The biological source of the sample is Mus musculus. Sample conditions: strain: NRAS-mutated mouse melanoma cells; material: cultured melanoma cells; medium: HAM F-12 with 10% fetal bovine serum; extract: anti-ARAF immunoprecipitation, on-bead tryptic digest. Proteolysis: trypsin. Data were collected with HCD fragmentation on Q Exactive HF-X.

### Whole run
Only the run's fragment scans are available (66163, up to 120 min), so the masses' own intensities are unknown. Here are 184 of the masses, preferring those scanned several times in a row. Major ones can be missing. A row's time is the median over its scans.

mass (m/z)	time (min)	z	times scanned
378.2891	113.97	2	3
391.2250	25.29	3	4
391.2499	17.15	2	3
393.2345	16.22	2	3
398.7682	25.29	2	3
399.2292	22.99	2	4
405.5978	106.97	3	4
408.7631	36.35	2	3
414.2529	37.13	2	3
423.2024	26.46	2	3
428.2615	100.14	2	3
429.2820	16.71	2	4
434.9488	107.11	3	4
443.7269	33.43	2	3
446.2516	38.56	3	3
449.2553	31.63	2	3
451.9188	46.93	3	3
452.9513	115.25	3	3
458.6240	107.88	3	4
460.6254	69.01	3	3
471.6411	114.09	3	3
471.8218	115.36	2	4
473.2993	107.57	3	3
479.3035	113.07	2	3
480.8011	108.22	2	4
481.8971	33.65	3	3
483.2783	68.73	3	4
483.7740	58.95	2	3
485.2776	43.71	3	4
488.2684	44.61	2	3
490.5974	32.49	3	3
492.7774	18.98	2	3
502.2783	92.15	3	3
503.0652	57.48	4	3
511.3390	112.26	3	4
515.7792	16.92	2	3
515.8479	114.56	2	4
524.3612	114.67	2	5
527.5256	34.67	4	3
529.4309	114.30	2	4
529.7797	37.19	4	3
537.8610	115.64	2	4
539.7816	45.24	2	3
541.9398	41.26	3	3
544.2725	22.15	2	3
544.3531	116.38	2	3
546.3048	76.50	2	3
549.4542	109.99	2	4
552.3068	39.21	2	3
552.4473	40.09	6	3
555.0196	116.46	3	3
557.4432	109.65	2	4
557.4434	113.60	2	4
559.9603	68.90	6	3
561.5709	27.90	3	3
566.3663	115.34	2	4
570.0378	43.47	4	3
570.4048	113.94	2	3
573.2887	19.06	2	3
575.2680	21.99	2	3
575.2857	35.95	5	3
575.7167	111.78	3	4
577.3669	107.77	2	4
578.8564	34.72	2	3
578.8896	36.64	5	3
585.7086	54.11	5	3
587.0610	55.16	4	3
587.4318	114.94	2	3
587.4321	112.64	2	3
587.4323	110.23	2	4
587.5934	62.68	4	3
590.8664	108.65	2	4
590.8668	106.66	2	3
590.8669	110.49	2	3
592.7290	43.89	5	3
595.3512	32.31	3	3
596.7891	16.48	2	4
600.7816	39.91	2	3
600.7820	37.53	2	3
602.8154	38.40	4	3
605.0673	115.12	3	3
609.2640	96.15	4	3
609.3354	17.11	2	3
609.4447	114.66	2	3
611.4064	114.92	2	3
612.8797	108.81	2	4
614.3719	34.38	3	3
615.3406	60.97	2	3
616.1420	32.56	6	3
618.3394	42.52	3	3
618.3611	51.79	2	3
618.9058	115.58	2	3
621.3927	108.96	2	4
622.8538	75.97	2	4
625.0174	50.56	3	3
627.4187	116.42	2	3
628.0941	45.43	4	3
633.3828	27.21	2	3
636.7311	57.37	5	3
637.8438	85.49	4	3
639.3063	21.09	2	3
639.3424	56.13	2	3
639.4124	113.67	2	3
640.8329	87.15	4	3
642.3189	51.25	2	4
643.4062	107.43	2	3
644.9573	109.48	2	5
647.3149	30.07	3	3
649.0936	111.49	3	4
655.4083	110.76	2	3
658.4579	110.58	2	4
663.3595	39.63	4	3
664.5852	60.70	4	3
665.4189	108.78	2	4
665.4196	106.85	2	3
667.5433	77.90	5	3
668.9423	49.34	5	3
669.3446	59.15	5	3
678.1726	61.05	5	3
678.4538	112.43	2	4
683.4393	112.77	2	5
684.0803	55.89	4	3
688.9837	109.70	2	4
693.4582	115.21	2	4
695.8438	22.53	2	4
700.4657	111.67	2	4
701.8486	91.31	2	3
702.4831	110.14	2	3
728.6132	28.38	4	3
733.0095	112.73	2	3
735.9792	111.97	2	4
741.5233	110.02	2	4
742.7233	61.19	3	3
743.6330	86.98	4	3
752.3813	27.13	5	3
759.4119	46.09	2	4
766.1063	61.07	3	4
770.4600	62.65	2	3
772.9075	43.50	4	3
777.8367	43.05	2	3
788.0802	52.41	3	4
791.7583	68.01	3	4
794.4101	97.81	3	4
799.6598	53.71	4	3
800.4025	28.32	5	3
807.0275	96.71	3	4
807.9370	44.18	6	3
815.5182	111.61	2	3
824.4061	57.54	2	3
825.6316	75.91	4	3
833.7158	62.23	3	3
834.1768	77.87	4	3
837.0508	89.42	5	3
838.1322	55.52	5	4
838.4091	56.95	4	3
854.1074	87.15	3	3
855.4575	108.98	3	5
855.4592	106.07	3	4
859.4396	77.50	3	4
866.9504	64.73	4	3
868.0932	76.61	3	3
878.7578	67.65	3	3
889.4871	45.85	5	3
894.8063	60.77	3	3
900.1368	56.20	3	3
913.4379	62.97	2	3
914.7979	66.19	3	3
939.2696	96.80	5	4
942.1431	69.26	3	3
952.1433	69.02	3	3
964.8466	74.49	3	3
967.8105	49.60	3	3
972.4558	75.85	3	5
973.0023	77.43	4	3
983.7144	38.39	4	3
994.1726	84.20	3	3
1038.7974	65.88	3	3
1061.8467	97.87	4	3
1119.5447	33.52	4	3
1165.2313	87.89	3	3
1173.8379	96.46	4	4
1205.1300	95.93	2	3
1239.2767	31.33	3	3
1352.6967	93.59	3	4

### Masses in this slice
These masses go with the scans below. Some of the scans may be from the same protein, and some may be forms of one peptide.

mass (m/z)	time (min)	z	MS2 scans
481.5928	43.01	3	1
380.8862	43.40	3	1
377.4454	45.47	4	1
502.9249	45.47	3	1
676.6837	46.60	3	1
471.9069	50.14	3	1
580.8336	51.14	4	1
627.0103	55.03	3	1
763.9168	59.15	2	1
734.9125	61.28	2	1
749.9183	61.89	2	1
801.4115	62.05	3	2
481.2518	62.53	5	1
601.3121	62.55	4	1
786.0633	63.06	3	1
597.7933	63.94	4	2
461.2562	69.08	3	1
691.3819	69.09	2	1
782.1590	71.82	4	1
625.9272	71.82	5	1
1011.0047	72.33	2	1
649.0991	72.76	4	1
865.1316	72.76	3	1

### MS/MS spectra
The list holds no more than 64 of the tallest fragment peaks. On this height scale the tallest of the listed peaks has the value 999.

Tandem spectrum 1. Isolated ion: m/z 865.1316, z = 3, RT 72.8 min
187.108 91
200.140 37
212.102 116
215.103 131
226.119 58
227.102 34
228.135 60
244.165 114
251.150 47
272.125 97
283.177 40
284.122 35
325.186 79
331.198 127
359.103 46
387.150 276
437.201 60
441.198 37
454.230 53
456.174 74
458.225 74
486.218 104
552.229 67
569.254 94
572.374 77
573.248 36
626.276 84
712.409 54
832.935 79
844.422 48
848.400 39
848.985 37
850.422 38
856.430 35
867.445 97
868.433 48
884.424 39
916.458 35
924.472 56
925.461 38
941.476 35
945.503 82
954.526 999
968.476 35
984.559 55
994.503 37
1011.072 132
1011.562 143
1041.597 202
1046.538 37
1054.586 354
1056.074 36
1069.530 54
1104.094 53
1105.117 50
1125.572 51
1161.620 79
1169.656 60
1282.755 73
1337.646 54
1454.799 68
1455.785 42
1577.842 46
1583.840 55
Peak assignments:
y2: 244.17
y3: 331.20
y5: 572.37
y9: 984.56
y10: 1041.60
y12: 1282.76
y14: 1454.80
y15: 1583.84
y16(2+): 848.99
y18(2+): 954.53
y19(2+): 1011.07
y20(2+): 1054.59
y22(2+): 1161.62
b3: 272.13
b4: 387.15
b5: 486.22
b6: 573.25
y18-H2O(2+): 945.50
a5: 458.23
internal-VS: 187.11
internal-NI-CO: 200.14
internal-PN: 212.10
internal-DV: 215.10
internal-NI: 228.14
internal-KGP: 283.18
internal-IPN: 325.19
internal-PNIE: 454.23
internal-PNIEGD: 626.28
Proposed peptide: GDVDVSIPNIEGDLKGPSLDIKSPK (prob. 99%)

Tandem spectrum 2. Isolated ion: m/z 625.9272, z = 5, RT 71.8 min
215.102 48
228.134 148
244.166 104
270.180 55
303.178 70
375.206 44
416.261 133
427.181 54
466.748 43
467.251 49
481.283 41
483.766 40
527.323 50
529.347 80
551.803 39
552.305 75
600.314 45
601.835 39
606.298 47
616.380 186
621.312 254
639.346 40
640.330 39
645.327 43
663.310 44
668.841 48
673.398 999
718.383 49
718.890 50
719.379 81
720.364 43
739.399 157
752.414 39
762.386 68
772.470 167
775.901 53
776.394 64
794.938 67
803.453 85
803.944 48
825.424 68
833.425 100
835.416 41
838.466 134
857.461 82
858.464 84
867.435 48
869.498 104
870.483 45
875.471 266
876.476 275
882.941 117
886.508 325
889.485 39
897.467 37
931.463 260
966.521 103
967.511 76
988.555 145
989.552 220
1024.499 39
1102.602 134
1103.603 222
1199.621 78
Peak assignments:
y2: 244.17
y3: 375.21
y5: 616.38
y10: 1199.62
y10(2+): 600.31
y11(2+): 668.84
y12(2+): 718.38
y13(2+): 775.90
y14(2+): 825.42
y15(2+): 882.94
y16(2+): 931.46
y16(3+): 621.31
b2: 215.10
b5: 527.32
b7: 739.40
b8: 838.47
b9: 966.52
b9(2+): 483.77
internal-PDVD: 427.18
internal-PDVDVH: 663.31
y12(2+)+i: 718.89
Proposed peptide: VDIKAPDVQLNAPDVDVHGPEWNLKMPK (prob. 99%)
Likely co-fragmented peptide: GLVPHNGSLINVGSLLQR [z=3] - b3 270.18, y2 303.18, y3 416.26, y4 529.35, y6 673.40, b8 762.39, y7 772.47, b9 875.47, y8 886.51, b10 988.56, b11 1102.60

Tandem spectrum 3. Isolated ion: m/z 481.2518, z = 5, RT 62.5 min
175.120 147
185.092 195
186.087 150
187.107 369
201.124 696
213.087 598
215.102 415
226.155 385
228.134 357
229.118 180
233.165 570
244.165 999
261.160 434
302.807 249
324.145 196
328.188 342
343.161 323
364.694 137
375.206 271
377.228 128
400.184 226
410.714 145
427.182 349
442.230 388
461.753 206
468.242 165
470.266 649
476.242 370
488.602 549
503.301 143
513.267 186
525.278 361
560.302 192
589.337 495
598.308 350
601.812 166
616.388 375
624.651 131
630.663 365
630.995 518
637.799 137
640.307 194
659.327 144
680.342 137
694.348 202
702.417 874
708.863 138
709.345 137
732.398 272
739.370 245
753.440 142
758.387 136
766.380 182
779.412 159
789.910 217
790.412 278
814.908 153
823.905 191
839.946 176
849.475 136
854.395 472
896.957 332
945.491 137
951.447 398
Peak assignments:
y2: 244.17
y3: 375.21
y4: 503.30
y5: 616.39
y6: 753.44
y6(2+): 377.23
y7(2+): 470.27
y12(2+): 732.40
y12(3+): 488.60
y13(2+): 789.91
y15(2+): 896.96
y15(3+): 598.31
y16(2+): 945.49
y16(3+): 630.66
b2: 215.10
b3: 328.19
b4: 442.23
b5: 513.27
y2-H2O: 226.16
y7-NH3(2+): 461.75
a2: 187.11
internal-DIN: 343.16
internal-PDVD: 427.18
y16(3+)+i: 631.00
y13(2+)+i: 790.41
Proposed peptide: VDINAPDVDVRGPDWHLKMPK (prob. 99%)

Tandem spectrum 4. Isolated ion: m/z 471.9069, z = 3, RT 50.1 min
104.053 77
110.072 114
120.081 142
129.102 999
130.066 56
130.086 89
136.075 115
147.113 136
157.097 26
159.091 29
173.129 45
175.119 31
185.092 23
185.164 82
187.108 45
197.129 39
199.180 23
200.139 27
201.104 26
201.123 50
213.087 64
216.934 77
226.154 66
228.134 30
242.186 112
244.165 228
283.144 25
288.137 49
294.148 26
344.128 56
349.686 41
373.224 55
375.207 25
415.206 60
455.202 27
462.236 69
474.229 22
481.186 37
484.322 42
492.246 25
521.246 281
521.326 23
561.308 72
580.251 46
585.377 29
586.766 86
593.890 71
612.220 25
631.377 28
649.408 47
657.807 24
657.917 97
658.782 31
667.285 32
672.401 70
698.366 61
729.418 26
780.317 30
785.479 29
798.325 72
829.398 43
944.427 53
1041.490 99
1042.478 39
Peak assignments:
y1: 147.11
y2: 244.17
y3: 375.21
y4: 462.24
y5: 561.31
y6: 698.37
y6(2+): 349.69
y7: 829.40
y7(2+): 415.21
y8: 944.43
y9: 1041.49
y9(2+): 521.25
y10(2+): 586.77
b2: 242.19
b3: 373.22
y1-H2O: 129.10
y1-NH3: 130.09
y2-H2O: 226.15
internal-MPD: 344.13
internal-PDMH: 481.19
internal-PDMHV: 580.25
internal-PDMHVS: 667.29
imm. M: 104.05
imm. H: 110.07
Proposed peptide: LKMPDMHVSMPK (prob. 99%)

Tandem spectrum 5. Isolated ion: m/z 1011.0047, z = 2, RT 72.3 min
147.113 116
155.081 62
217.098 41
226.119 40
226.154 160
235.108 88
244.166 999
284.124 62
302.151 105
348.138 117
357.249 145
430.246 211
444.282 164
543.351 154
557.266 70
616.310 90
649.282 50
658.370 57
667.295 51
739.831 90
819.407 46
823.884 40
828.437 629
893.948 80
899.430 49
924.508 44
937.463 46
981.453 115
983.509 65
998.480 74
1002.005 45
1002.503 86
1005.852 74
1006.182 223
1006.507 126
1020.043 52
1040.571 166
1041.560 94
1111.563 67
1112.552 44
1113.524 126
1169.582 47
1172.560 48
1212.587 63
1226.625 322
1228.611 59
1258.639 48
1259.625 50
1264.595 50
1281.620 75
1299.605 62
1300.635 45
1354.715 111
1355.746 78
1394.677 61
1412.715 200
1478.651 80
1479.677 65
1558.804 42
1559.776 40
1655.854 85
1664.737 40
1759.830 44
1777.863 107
Peak assignments:
y1: 147.11
y2: 244.17
y3: 357.25
y4: 444.28
y5: 543.35
y6: 658.37
y10: 1040.57
y11: 1169.58
y12: 1226.63
y13: 1354.72
y15: 1558.80
y16: 1655.85
y16(2+): 828.44
y17(2+): 893.95
y18(2+): 937.46
b2: 235.11
b6: 667.30
b9: 981.45
b14: 1478.65
b14(2+): 739.83
b16: 1664.74
b17: 1777.86
y2-H2O: 226.15
b2-H2O: 217.10
b3-H2O: 348.14
b6-H2O: 649.28
b16-H2O(2+): 823.88
b17-H2O: 1759.83
p-H2O(2+): 1002.01
p-NH3(2+): 1002.50
internal-PG: 155.08
internal-EGP: 284.12
internal-PGF: 302.15
internal-PGFK: 430.25
internal-PGFKGE: 616.31
Proposed peptide: FSMPGFKGEGPEVDVSLPK (prob. 99%)

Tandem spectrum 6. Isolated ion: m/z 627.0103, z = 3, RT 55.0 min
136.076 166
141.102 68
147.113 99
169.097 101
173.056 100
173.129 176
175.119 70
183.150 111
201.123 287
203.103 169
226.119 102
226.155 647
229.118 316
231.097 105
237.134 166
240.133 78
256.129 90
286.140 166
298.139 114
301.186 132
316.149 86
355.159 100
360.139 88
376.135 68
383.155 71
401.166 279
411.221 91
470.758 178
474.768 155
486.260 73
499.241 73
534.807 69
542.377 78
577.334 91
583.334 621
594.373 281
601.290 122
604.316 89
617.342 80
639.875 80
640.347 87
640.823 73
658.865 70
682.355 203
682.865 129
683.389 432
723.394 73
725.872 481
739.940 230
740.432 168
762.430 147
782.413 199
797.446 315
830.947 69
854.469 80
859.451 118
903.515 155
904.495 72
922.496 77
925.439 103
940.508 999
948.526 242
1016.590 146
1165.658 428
Peak assignments:
y1: 147.11
y3: 301.19
y9: 940.51
y9(2+): 470.76
y10(2+): 534.81
y11: 1165.66
y11(2+): 583.33
y12(2+): 639.88
y13(2+): 683.39
y15(2+): 797.45
b2: 173.06
b3: 286.14
b4: 401.17
b14(2+): 725.87
y2-H2O: 226.16
b4-H2O: 383.16
b9-NH3: 922.50
internal-IS-CO: 173.13
internal-IS: 201.12
internal-DL: 229.12
internal-DIS-H2O: 298.14
internal-DIS: 316.15
Proposed peptide: GDLDISIPKPEGDLKGPK (prob. 99%)

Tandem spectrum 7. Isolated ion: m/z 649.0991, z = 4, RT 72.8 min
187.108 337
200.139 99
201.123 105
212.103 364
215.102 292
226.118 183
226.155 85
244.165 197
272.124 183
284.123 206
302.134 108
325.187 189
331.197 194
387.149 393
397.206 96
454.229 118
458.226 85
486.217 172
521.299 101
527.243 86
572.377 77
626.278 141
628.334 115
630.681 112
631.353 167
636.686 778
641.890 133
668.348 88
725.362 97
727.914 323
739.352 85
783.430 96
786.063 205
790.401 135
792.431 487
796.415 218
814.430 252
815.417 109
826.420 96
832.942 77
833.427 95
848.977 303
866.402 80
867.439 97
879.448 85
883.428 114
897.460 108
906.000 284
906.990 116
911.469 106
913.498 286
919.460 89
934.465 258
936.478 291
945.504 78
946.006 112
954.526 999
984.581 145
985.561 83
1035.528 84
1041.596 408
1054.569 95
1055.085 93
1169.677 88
Same neutral mass as scan 1, in a different charge state and at about the same time. Recurring here: that scan's y2, y3, y5, y9, y10, y16(2+), y18(2+) and y20(2+).
Peak assignments:
y2: 244.17
y3: 331.20
y5: 572.38
y9: 984.58
y10: 1041.60
y10(2+): 521.30
y11: 1169.68
y12(2+): 641.89
y14(2+): 727.91
y15(2+): 792.43
y16(2+): 848.98
y17(2+): 906.00
y18(2+): 954.53
y18(3+): 636.69
y20(2+): 1054.57
b3: 272.12
b4: 387.15
b5: 486.22
b18(2+): 897.46
y2-H2O: 226.16
y15-H2O(2+): 783.43
y18-NH3(2+): 946.01
a5: 458.23
internal-VS: 187.11
internal-SI: 201.12
internal-PN: 212.10
internal-DV: 215.10
internal-DVS-H2O: 284.12
internal-DVS: 302.13
internal-IPN: 325.19
internal-PNIE: 454.23
internal-PNIEGD: 626.28
Proposed peptide: GDVDVSIPNIEGDLKGPSLDIKSPK (prob. 99%)

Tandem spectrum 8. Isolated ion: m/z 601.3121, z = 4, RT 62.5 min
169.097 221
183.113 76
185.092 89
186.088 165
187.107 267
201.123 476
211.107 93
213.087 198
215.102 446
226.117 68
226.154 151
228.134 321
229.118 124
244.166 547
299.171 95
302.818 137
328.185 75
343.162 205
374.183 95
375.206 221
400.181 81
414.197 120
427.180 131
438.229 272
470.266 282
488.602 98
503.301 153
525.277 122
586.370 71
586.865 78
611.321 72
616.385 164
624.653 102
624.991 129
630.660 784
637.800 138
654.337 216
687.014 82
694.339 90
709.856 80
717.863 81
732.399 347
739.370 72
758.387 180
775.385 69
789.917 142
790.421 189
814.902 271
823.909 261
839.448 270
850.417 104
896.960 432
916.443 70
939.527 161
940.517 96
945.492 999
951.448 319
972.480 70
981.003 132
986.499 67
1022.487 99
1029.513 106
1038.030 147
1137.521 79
The same neutral mass as scan 3, in a different charge state and at about the same time. Recurring here: scan 3's y5, y7(2+), y12(2+), y12(3+), y13(2+), y15(2+), y16(2+) and y16(3+).
Peak assignments:
y2: 244.17
y3: 375.21
y4: 503.30
y5: 616.39
y7: 939.53
y7(2+): 470.27
y12(2+): 732.40
y12(3+): 488.60
y13(2+): 789.92
y14(2+): 839.45
y15(2+): 896.96
y16(2+): 945.49
y16(3+): 630.66
y17(2+): 981.00
y17(3+): 654.34
y18(2+): 1038.03
b2: 215.10
b3: 328.19
y2-H2O: 226.15
y18-NH3(2+): 1029.51
a2: 187.11
internal-AP: 169.10
internal-PD-CO: 185.09
internal-NA: 186.09
internal-DI-CO: 201.12
internal-PD: 213.09
internal-IN: 228.13
internal-DI: 229.12
internal-INA: 299.17
internal-DIN: 343.16
internal-DINA: 414.20
internal-PDVD: 427.18
y13(2+)+i: 790.42
Proposed peptide: VDINAPDVDVRGPDWHLKMPK (prob. 99%)

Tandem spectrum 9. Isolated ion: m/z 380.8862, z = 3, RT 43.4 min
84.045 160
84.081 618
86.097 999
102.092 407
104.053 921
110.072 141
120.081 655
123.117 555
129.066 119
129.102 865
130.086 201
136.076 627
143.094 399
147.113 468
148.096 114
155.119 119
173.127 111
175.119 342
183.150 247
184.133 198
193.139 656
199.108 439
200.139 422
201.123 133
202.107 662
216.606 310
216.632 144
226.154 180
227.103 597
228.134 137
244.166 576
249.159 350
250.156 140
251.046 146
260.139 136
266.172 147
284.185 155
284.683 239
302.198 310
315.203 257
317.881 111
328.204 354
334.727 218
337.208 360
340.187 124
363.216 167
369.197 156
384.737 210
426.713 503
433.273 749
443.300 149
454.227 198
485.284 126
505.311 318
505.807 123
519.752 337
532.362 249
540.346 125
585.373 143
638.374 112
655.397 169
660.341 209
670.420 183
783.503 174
Peak assignments:
y1: 147.11
y2: 244.17
y3: 315.20
y4: 443.30
y6: 670.42
y7: 783.50
y9(2+): 505.31
y9(3+): 337.21
y1-H2O: 129.10
y1-NH3: 130.09
y2-H2O: 226.15
internal-PEI: 340.19
internal-PEIN: 454.23
imm. E-H2O: 84.05
imm. K-NH3: 84.08
imm. L/I: 86.10
imm. M: 104.05
Proposed peptide: MPEINIKAPK (prob. 99%)

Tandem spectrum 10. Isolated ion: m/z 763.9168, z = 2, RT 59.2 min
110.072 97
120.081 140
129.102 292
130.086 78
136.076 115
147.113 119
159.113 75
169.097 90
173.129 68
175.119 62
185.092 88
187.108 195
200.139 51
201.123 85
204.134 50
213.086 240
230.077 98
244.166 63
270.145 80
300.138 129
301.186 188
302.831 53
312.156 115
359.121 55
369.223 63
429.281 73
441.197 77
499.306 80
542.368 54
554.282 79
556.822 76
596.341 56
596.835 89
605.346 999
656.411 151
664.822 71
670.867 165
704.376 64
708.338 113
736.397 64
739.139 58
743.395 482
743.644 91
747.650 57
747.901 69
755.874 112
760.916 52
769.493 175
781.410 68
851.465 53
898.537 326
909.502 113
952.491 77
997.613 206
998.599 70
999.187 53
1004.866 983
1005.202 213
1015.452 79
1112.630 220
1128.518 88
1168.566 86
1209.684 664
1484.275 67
Peak assignments:
y1: 147.11
y2: 244.17
y3: 301.19
y4: 429.28
y5: 542.37
y6: 656.41
y7: 769.49
y8: 898.54
y9: 997.61
y9(2+): 499.31
y10: 1112.63
y10(2+): 556.82
y11: 1209.68
y11(2+): 605.35
y12(2+): 670.87
b2: 187.11
y1-H2O: 129.10
y1-NH3: 130.09
y11-H2O(2+): 596.34
y11-NH3(2+): 596.84
b2-H2O: 169.10
b3-H2O: 300.14
a2: 159.11
internal-PD-CO: 185.09
internal-PD: 213.09
internal-PDV: 312.16
internal-PDVE: 441.20
internal-PDVEL: 554.28
Proposed peptide: VSMPDVELNLKGPK (prob. 99%)

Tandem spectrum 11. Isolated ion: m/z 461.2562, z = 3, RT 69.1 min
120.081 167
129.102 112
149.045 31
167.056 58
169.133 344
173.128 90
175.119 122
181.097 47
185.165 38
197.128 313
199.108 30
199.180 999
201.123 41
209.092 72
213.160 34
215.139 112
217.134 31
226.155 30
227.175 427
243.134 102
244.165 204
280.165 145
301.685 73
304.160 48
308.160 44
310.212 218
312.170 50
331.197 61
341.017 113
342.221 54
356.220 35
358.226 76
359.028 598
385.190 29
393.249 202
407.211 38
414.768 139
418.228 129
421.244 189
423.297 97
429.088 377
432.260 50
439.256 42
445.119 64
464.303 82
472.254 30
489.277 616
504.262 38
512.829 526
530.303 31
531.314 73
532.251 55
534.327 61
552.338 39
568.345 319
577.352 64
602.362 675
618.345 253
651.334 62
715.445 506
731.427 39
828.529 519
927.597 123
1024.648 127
Peak assignments:
y2: 244.17
y3: 331.20
y4: 418.23
y5: 531.31
y6: 618.35
y7: 731.43
b3: 407.21
b4: 504.26
b5: 651.33
y1-H2O: 129.10
y2-H2O: 226.16
imm. F: 120.08
Proposed peptide: FKMPFLSISSPK (prob. 90%)
Likely co-fragmented peptide: LLEPVLLLGKER [z=3] - y1 175.12, b2 227.18, y2 304.16, b3 356.22, y4 489.28, b5 552.34, y5 602.36, y6 715.45, y7 828.53, y8 927.60, y9 1024.65

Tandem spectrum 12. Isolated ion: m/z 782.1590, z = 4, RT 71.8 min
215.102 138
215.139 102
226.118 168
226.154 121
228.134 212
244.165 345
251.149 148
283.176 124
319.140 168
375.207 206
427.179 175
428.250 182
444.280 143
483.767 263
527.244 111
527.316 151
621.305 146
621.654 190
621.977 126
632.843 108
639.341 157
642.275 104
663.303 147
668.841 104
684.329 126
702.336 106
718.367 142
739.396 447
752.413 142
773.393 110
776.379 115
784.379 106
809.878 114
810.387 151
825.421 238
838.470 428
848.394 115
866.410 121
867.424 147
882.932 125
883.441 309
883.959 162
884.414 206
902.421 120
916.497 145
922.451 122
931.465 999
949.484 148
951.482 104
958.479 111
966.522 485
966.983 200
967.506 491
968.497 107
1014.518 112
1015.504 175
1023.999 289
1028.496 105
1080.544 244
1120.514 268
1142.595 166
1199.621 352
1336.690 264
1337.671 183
Same neutral mass as scan 2, in a different charge state and at about the same time. Shared peaks include that scan's y3, y10, y11(2+), y12(2+), y14(2+), y15(2+), y16(2+) and y16(3+).
Peak assignments:
y2: 244.17
y3: 375.21
y7: 916.50
y9: 1142.60
y10: 1199.62
y11: 1336.69
y11(2+): 668.84
y12(2+): 718.37
y14(2+): 825.42
y15(2+): 882.93
y16(2+): 931.47
y16(3+): 621.31
y17(2+): 966.98
y18(2+): 1024.00
y19(2+): 1080.54
b2: 215.10
b5: 527.32
b7: 739.40
b8: 838.47
b9: 966.52
b9(2+): 483.77
b12(2+): 632.84
y2-H2O: 226.15
y16-H2O(2+): 922.45
y17-NH3(2+): 958.48
y18-NH3(2+): 1015.50
b9-NH3: 949.48
internal-VQ: 228.13
internal-PDVD: 427.18
internal-DIKA: 428.25
internal-PDVDVH: 663.30
Proposed peptide: VDIKAPDVQLNAPDVDVHGPEWNLKMPK (prob. 99%)

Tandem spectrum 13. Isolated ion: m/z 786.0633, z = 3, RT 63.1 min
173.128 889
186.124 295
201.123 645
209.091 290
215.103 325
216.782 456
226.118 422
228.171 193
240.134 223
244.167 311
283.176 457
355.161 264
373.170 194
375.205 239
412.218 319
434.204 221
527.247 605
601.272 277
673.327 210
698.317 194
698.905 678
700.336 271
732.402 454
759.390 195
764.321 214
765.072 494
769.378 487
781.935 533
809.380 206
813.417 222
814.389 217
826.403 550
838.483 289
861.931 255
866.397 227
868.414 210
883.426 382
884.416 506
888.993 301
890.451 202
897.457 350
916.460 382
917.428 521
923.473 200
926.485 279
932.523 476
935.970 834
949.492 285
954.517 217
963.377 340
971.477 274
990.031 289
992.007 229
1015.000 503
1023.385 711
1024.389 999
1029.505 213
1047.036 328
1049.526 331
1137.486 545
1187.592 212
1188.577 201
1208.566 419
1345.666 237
Peak assignments:
y2: 244.17
y3: 375.21
y11: 1345.67
y16(2+): 935.97
y17(2+): 971.48
y18(2+): 1015.00
b2: 215.10
b12-H2O: 1187.59
b14-H2O(2+): 700.34
Proposed peptide: VDISAPDVDVHGPDWHLKMPK (prob. 90%)

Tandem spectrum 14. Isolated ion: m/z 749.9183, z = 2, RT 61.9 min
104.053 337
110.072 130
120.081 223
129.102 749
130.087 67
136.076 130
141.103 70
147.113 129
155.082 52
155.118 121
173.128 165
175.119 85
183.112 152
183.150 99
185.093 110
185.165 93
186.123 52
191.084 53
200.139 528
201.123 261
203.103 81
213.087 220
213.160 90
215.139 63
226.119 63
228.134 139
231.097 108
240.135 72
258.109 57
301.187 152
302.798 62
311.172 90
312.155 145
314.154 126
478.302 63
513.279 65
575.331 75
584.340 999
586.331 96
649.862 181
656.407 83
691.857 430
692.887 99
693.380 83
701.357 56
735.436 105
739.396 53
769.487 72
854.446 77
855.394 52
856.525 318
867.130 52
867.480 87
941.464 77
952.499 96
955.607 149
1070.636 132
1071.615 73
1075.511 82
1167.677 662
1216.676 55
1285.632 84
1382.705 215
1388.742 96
Peak assignments:
y1: 147.11
y3: 301.19
y6: 656.41
y7: 769.49
y8: 856.53
y9: 955.61
y9(2+): 478.30
y10: 1070.64
y11: 1167.68
y11(2+): 584.34
y12(2+): 649.86
y13(2+): 693.38
b2: 201.12
y1-H2O: 129.10
y1-NH3: 130.09
y11-H2O(2+): 575.33
b2-H2O: 183.11
b3-H2O: 314.15
a2: 173.13
internal-GP: 155.08
internal-PD-CO: 185.09
internal-KG: 186.12
internal-PD: 213.09
internal-PDV: 312.16
imm. M: 104.05
Proposed peptide: ISMPDVSLNLKGPK (prob. 99%)
Likely co-fragmented peptide: NITAPSRPPPGLTGQKPPLSTWDNSPLR [z=4] - y1 175.12, b2 228.13, y5 586.33, y6 701.36, y9 1075.51, y12 1382.71

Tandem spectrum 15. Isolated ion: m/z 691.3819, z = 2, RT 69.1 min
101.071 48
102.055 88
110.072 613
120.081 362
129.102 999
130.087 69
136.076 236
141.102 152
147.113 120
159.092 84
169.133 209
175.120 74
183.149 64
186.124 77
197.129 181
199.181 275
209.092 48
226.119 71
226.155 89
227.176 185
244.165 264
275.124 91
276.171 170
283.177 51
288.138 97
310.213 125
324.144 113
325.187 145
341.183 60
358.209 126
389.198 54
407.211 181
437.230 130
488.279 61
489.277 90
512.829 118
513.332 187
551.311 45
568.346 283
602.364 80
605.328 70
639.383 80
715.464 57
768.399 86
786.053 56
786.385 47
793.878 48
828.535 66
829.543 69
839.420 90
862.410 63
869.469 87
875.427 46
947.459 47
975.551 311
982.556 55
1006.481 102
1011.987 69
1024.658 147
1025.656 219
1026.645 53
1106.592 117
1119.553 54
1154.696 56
Peak assignments:
y1: 147.11
y2: 244.17
y9: 975.55
y9(2+): 488.28
y10: 1106.59
b2: 276.17
b3: 407.21
y1-H2O: 129.10
y1-NH3: 130.09
y2-H2O: 226.16
b3-H2O: 389.20
imm. F: 120.08
Proposed peptide: FKMPFLSISSPK (prob. 90%)
Likely co-fragmented peptide: IWHHTFYNELRVAPEEHPVLLTEAPLNPK [z=5] - y3 358.21, b3 437.23, y5 568.35, y6 639.38, y8 869.47, y9 982.56

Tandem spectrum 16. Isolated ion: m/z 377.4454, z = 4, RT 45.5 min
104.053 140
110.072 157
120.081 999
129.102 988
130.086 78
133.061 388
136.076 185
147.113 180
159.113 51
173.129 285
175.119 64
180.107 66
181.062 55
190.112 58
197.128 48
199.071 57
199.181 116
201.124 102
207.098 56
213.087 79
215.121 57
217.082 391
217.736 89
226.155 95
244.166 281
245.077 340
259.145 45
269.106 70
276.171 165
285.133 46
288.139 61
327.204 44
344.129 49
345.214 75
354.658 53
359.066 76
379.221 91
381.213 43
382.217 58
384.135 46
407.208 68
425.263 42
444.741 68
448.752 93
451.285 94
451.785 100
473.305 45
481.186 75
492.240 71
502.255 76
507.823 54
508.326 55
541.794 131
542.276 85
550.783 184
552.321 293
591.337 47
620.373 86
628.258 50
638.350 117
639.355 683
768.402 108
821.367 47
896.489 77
Peak assignments:
y1: 147.11
y2: 244.17
y3: 345.21
y4: 473.31
y5: 620.37
y6(2+): 379.22
y7(2+): 444.74
y8(2+): 502.26
y9(2+): 550.78
b2: 276.17
b3: 407.21
y1-H2O: 129.10
y1-NH3: 130.09
y2-H2O: 226.16
y3-H2O: 327.20
b2-NH3: 259.15
internal-MPD: 344.13
internal-DMH: 384.14
internal-PDMH: 481.19
internal-PDMHF: 628.26
imm. M: 104.05
imm. H: 110.07
imm. F: 120.08
Proposed peptide: FKMPDMHFKTPK (prob. 99%)

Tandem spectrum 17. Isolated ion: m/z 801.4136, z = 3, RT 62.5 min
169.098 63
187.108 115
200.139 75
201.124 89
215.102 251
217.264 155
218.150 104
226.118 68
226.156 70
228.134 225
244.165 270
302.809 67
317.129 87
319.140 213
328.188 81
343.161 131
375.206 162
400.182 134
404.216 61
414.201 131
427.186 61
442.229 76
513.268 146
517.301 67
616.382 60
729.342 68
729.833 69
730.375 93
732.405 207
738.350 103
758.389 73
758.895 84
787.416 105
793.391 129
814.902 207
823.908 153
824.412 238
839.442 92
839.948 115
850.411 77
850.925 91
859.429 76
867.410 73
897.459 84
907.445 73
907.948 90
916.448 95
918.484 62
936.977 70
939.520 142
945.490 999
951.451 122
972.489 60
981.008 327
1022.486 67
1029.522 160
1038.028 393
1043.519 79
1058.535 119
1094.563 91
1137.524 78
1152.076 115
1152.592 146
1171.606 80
The same neutral mass as scan 8, at another charge and at about the same time. Shared peaks include scan 8's y3, y5, y7, y12(2+), y14(2+), y16(2+), y17(2+) and y18(2+).
Peak assignments:
y2: 244.17
y3: 375.21
y5: 616.38
y7: 939.52
y12(2+): 732.41
y14(2+): 839.44
y16(2+): 945.49
y17(2+): 981.01
y18(2+): 1038.03
y19(2+): 1094.56
y20(2+): 1152.08
b2: 215.10
b3: 328.19
b4: 442.23
b5: 513.27
b8: 824.41
y2-H2O: 226.16
y16-NH3(2+): 936.98
y17-NH3(2+): 972.49
y18-NH3(2+): 1029.52
a2: 187.11
internal-AP: 169.10
internal-IN-CO: 200.14
internal-IN: 228.13
internal-DIN: 343.16
internal-DINA: 414.20
y14(2+)+i: 839.95
Proposed peptide: VDINAPDVDVRGPDWHLKMPK (prob. 99%)

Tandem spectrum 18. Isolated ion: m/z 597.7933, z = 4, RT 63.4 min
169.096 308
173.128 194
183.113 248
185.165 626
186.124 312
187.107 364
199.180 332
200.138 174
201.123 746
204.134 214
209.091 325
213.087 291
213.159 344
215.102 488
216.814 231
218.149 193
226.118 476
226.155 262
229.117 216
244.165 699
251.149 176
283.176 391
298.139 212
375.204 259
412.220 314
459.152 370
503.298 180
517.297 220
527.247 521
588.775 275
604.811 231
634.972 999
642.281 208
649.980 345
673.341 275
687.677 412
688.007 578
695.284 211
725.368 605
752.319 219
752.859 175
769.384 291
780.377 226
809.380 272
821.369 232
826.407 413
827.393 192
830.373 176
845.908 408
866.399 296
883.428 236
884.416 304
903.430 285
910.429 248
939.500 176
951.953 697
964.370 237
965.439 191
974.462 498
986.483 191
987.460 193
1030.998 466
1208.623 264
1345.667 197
Peak assignments:
y2: 244.17
y3: 375.20
y4: 503.30
y10: 1208.62
y10(2+): 604.81
y11: 1345.67
y11(2+): 673.34
y13(2+): 780.38
y14(2+): 845.91
y15(2+): 903.43
y16(2+): 951.95
y16(3+): 634.97
y17(2+): 987.46
y18(2+): 1031.00
y19(3+): 725.37
b2: 215.10
y2-H2O: 226.16
a2: 187.11
internal-PDMD: 459.15
Proposed peptide: VDISAPDMDVHGPDWHLKMPK (prob. 99%)

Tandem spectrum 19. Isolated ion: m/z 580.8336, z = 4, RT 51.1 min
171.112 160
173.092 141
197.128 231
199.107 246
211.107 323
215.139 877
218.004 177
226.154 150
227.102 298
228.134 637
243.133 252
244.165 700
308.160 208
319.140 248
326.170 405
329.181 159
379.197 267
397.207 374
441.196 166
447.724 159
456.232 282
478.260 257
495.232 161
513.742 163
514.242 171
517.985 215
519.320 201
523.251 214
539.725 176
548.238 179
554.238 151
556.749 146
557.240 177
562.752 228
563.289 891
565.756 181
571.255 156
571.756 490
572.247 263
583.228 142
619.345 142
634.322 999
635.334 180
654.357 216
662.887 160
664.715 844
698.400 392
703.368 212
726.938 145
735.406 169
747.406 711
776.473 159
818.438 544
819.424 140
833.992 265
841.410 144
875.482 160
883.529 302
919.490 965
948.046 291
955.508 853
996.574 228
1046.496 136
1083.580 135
Peak assignments:
y2: 244.17
y9: 955.51
y9(2+): 478.26
y12(2+): 662.89
y13(2+): 726.94
y14(2+): 776.47
y14(3+): 517.99
y15(2+): 833.99
y16(2+): 883.53
y17(2+): 948.05
y18(2+): 996.57
y18(3+): 664.72
y19(3+): 698.40
b2: 228.13
b3: 329.18
b6: 654.36
y2-H2O: 226.15
b2-NH3: 211.11
internal-PEV-H2O: 308.16
internal-PEV: 326.17
internal-PEVD: 441.20
Proposed peptide: VQTPEVDVKLKKPDVDITAPK (prob. 99%)
Likely co-fragmented peptide: EITALAPSTMK [z=2] - b2 243.13, y6 634.32, y7 747.41, y8 818.44, y9 919.49

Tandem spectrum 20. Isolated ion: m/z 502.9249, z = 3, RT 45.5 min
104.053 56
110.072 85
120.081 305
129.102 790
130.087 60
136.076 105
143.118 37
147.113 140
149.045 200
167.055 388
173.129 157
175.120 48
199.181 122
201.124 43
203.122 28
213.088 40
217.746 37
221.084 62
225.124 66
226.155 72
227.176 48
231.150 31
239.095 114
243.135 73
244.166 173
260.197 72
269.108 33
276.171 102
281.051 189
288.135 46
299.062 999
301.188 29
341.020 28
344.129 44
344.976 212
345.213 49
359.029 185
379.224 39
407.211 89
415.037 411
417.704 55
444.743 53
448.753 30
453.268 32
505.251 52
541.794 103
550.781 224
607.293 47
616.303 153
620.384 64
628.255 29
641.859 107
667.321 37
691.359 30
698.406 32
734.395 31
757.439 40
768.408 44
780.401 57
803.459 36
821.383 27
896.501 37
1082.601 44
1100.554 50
The same neutral mass as scan 16, in a different charge state and at about the same time. Shared peaks include that scan's b2, b3, y1, y2, y3, y6(2+), y7(2+) and y9(2+).
Peak assignments:
y1: 147.11
y2: 244.17
y3: 345.21
y6: 757.44
y6(2+): 379.22
y7(2+): 444.74
y9: 1100.55
y9(2+): 550.78
y10(2+): 616.30
b2: 276.17
b3: 407.21
y1-H2O: 129.10
y1-NH3: 130.09
y2-H2O: 226.16
y10-H2O(2+): 607.29
internal-MPD: 344.13
internal-PDMHF: 628.26
imm. M: 104.05
imm. H: 110.07
imm. F: 120.08
Proposed peptide: FKMPDMHFKTPK (prob. 99%)

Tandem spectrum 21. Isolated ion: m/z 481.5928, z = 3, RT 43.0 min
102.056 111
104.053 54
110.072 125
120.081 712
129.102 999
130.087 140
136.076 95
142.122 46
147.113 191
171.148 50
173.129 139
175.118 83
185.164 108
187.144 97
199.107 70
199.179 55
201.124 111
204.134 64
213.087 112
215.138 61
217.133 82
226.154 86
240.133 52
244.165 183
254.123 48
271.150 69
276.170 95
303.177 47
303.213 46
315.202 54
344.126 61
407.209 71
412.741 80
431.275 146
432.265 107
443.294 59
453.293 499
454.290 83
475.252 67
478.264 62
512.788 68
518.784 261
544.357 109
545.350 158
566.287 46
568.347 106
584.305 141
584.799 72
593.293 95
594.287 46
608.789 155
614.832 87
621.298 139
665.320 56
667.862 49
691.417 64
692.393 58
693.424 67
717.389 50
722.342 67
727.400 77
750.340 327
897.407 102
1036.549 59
Peak assignments:
y1: 147.11
y2: 244.17
y3: 315.20
y4: 443.29
y7(2+): 412.74
y9: 1036.55
y9(2+): 518.78
y10(2+): 584.31
b2: 276.17
b3: 407.21
b6: 750.34
y1-H2O: 129.10
y1-NH3: 130.09
y2-H2O: 226.15
internal-MPD: 344.13
imm. M: 104.05
imm. H: 110.07
imm. F: 120.08
Proposed peptide: FKMPDMHIKAPK (prob. 99%)

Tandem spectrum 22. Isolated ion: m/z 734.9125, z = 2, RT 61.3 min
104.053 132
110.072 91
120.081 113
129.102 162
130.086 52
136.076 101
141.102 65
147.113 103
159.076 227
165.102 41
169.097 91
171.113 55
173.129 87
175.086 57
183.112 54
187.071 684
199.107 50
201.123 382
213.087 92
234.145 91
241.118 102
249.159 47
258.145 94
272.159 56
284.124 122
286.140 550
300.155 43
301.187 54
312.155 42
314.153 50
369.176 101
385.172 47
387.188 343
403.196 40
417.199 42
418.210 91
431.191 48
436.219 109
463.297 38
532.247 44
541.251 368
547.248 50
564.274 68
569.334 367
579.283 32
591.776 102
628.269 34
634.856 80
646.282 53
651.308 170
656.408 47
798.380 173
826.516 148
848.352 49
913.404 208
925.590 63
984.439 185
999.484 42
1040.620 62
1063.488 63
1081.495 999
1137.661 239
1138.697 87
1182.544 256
Peak assignments:
y1: 147.11
y3: 301.19
y6: 656.41
y8: 826.52
y9: 925.59
y9(2+): 463.30
y10: 1040.62
y11: 1137.66
y11(2+): 569.33
y12(2+): 634.86
b2: 201.12
y1-H2O: 129.10
y1-NH3: 130.09
b2-H2O: 183.11
b3-H2O: 314.15
a2: 173.13
internal-PDV: 312.16
internal-PDVG: 369.18
imm. M: 104.05
Proposed peptide: ISMPDVGLNLKGPK (prob. 99%)

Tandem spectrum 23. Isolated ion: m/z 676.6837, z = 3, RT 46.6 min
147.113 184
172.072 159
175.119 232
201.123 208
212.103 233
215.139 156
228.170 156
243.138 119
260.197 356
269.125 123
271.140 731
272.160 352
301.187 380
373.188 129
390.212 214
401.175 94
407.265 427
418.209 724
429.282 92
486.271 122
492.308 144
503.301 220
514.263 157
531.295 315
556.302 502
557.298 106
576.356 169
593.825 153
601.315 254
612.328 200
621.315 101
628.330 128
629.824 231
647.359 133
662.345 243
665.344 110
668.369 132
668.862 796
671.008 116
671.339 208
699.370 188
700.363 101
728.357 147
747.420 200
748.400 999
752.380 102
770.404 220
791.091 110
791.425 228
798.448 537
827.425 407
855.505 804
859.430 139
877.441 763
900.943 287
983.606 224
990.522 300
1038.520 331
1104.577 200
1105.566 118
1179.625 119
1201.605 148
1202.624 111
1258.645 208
Peak assignments:
y1: 147.11
y3: 301.19
y4: 429.28
y5: 576.36
y7: 748.40
y8: 877.44
y9: 990.52
y10: 1104.58
y11(2+): 601.32
y12: 1258.65
y12(2+): 629.82
y13(2+): 665.34
y18(2+): 900.94
b2: 228.17
b6: 628.33
b7: 699.37
b8: 770.40
b9: 827.43
b11: 1038.52
y8-H2O: 859.43
y12-NH3(2+): 621.32
p-NH3(3+): 671.01
internal-GPN: 269.13
p-NH3(3+)+i: 671.34
Proposed peptide: VKGDLDAAGPNLEGDFKGPK (prob. 99%)

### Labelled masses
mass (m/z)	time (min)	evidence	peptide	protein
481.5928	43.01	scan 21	FKMPDMHIKAPK	Ahnak
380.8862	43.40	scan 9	MPEINIKAPK	Ahnak
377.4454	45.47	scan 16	FKMPDMHFKTPK	Ahnak
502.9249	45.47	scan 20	FKMPDMHFKTPK	Ahnak
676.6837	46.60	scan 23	VKGDLDAAGPNLEGDFKGPK	Ahnak
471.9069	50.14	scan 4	LKMPDMHVSMPK	Ahnak
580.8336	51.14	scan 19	VQTPEVDVKLKKPDVDITAPK	Ahnak
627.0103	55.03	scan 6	GDLDISIPKPEGDLKGPK	Ahnak
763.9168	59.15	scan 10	VSMPDVELNLKGPK	Ahnak
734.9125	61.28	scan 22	ISMPDVGLNLKGPK	Ahnak
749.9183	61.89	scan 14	ISMPDVSLNLKGPK	Ahnak
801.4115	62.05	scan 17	VDINAPDVDVRGPDWHLKMPK	Ahnak
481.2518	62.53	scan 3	VDINAPDVDVRGPDWHLKMPK	Ahnak
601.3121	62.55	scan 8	VDINAPDVDVRGPDWHLKMPK	Ahnak
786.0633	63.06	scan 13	VDISAPDVDVHGPDWHLKMPK	Ahnak
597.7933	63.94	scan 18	VDISAPDMDVHGPDWHLKMPK	Ahnak
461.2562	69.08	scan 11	FKMPFLSISSPK	Ahnak
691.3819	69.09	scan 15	FKMPFLSISSPK	Ahnak
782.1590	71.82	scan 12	VDIKAPDVQLNAPDVDVHGPEWNLKMPK	Ahnak
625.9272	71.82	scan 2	VDIKAPDVQLNAPDVDVHGPEWNLKMPK	Ahnak
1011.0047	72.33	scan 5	FSMPGFKGEGPEVDVSLPK	Ahnak
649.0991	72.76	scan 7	GDVDVSIPNIEGDLKGPSLDIKSPK	Ahnak
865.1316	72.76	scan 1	GDVDVSIPNIEGDLKGPSLDIKSPK	Ahnak

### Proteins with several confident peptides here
- Scans 1, 2, 3, 4, 5, 6, 7, 8, 9, 10, 11, 12, 13, 14, 15, 16, 17, 18, 19, 20, 21, 22 and 23: 17 peptides of AHNAK nucleoprotein (Ahnak, E9Q616). These scans cover residues 1572-1585, 1698-1711, 1753-1764, 1806-1826, 2963-2987, 3009-3020, 3092-3112, 3131-3204, 3338-3356, 4076-4096, 4225-4236, 4313-4330, 4412-4432 and 4617-4626 of its 5656 residues.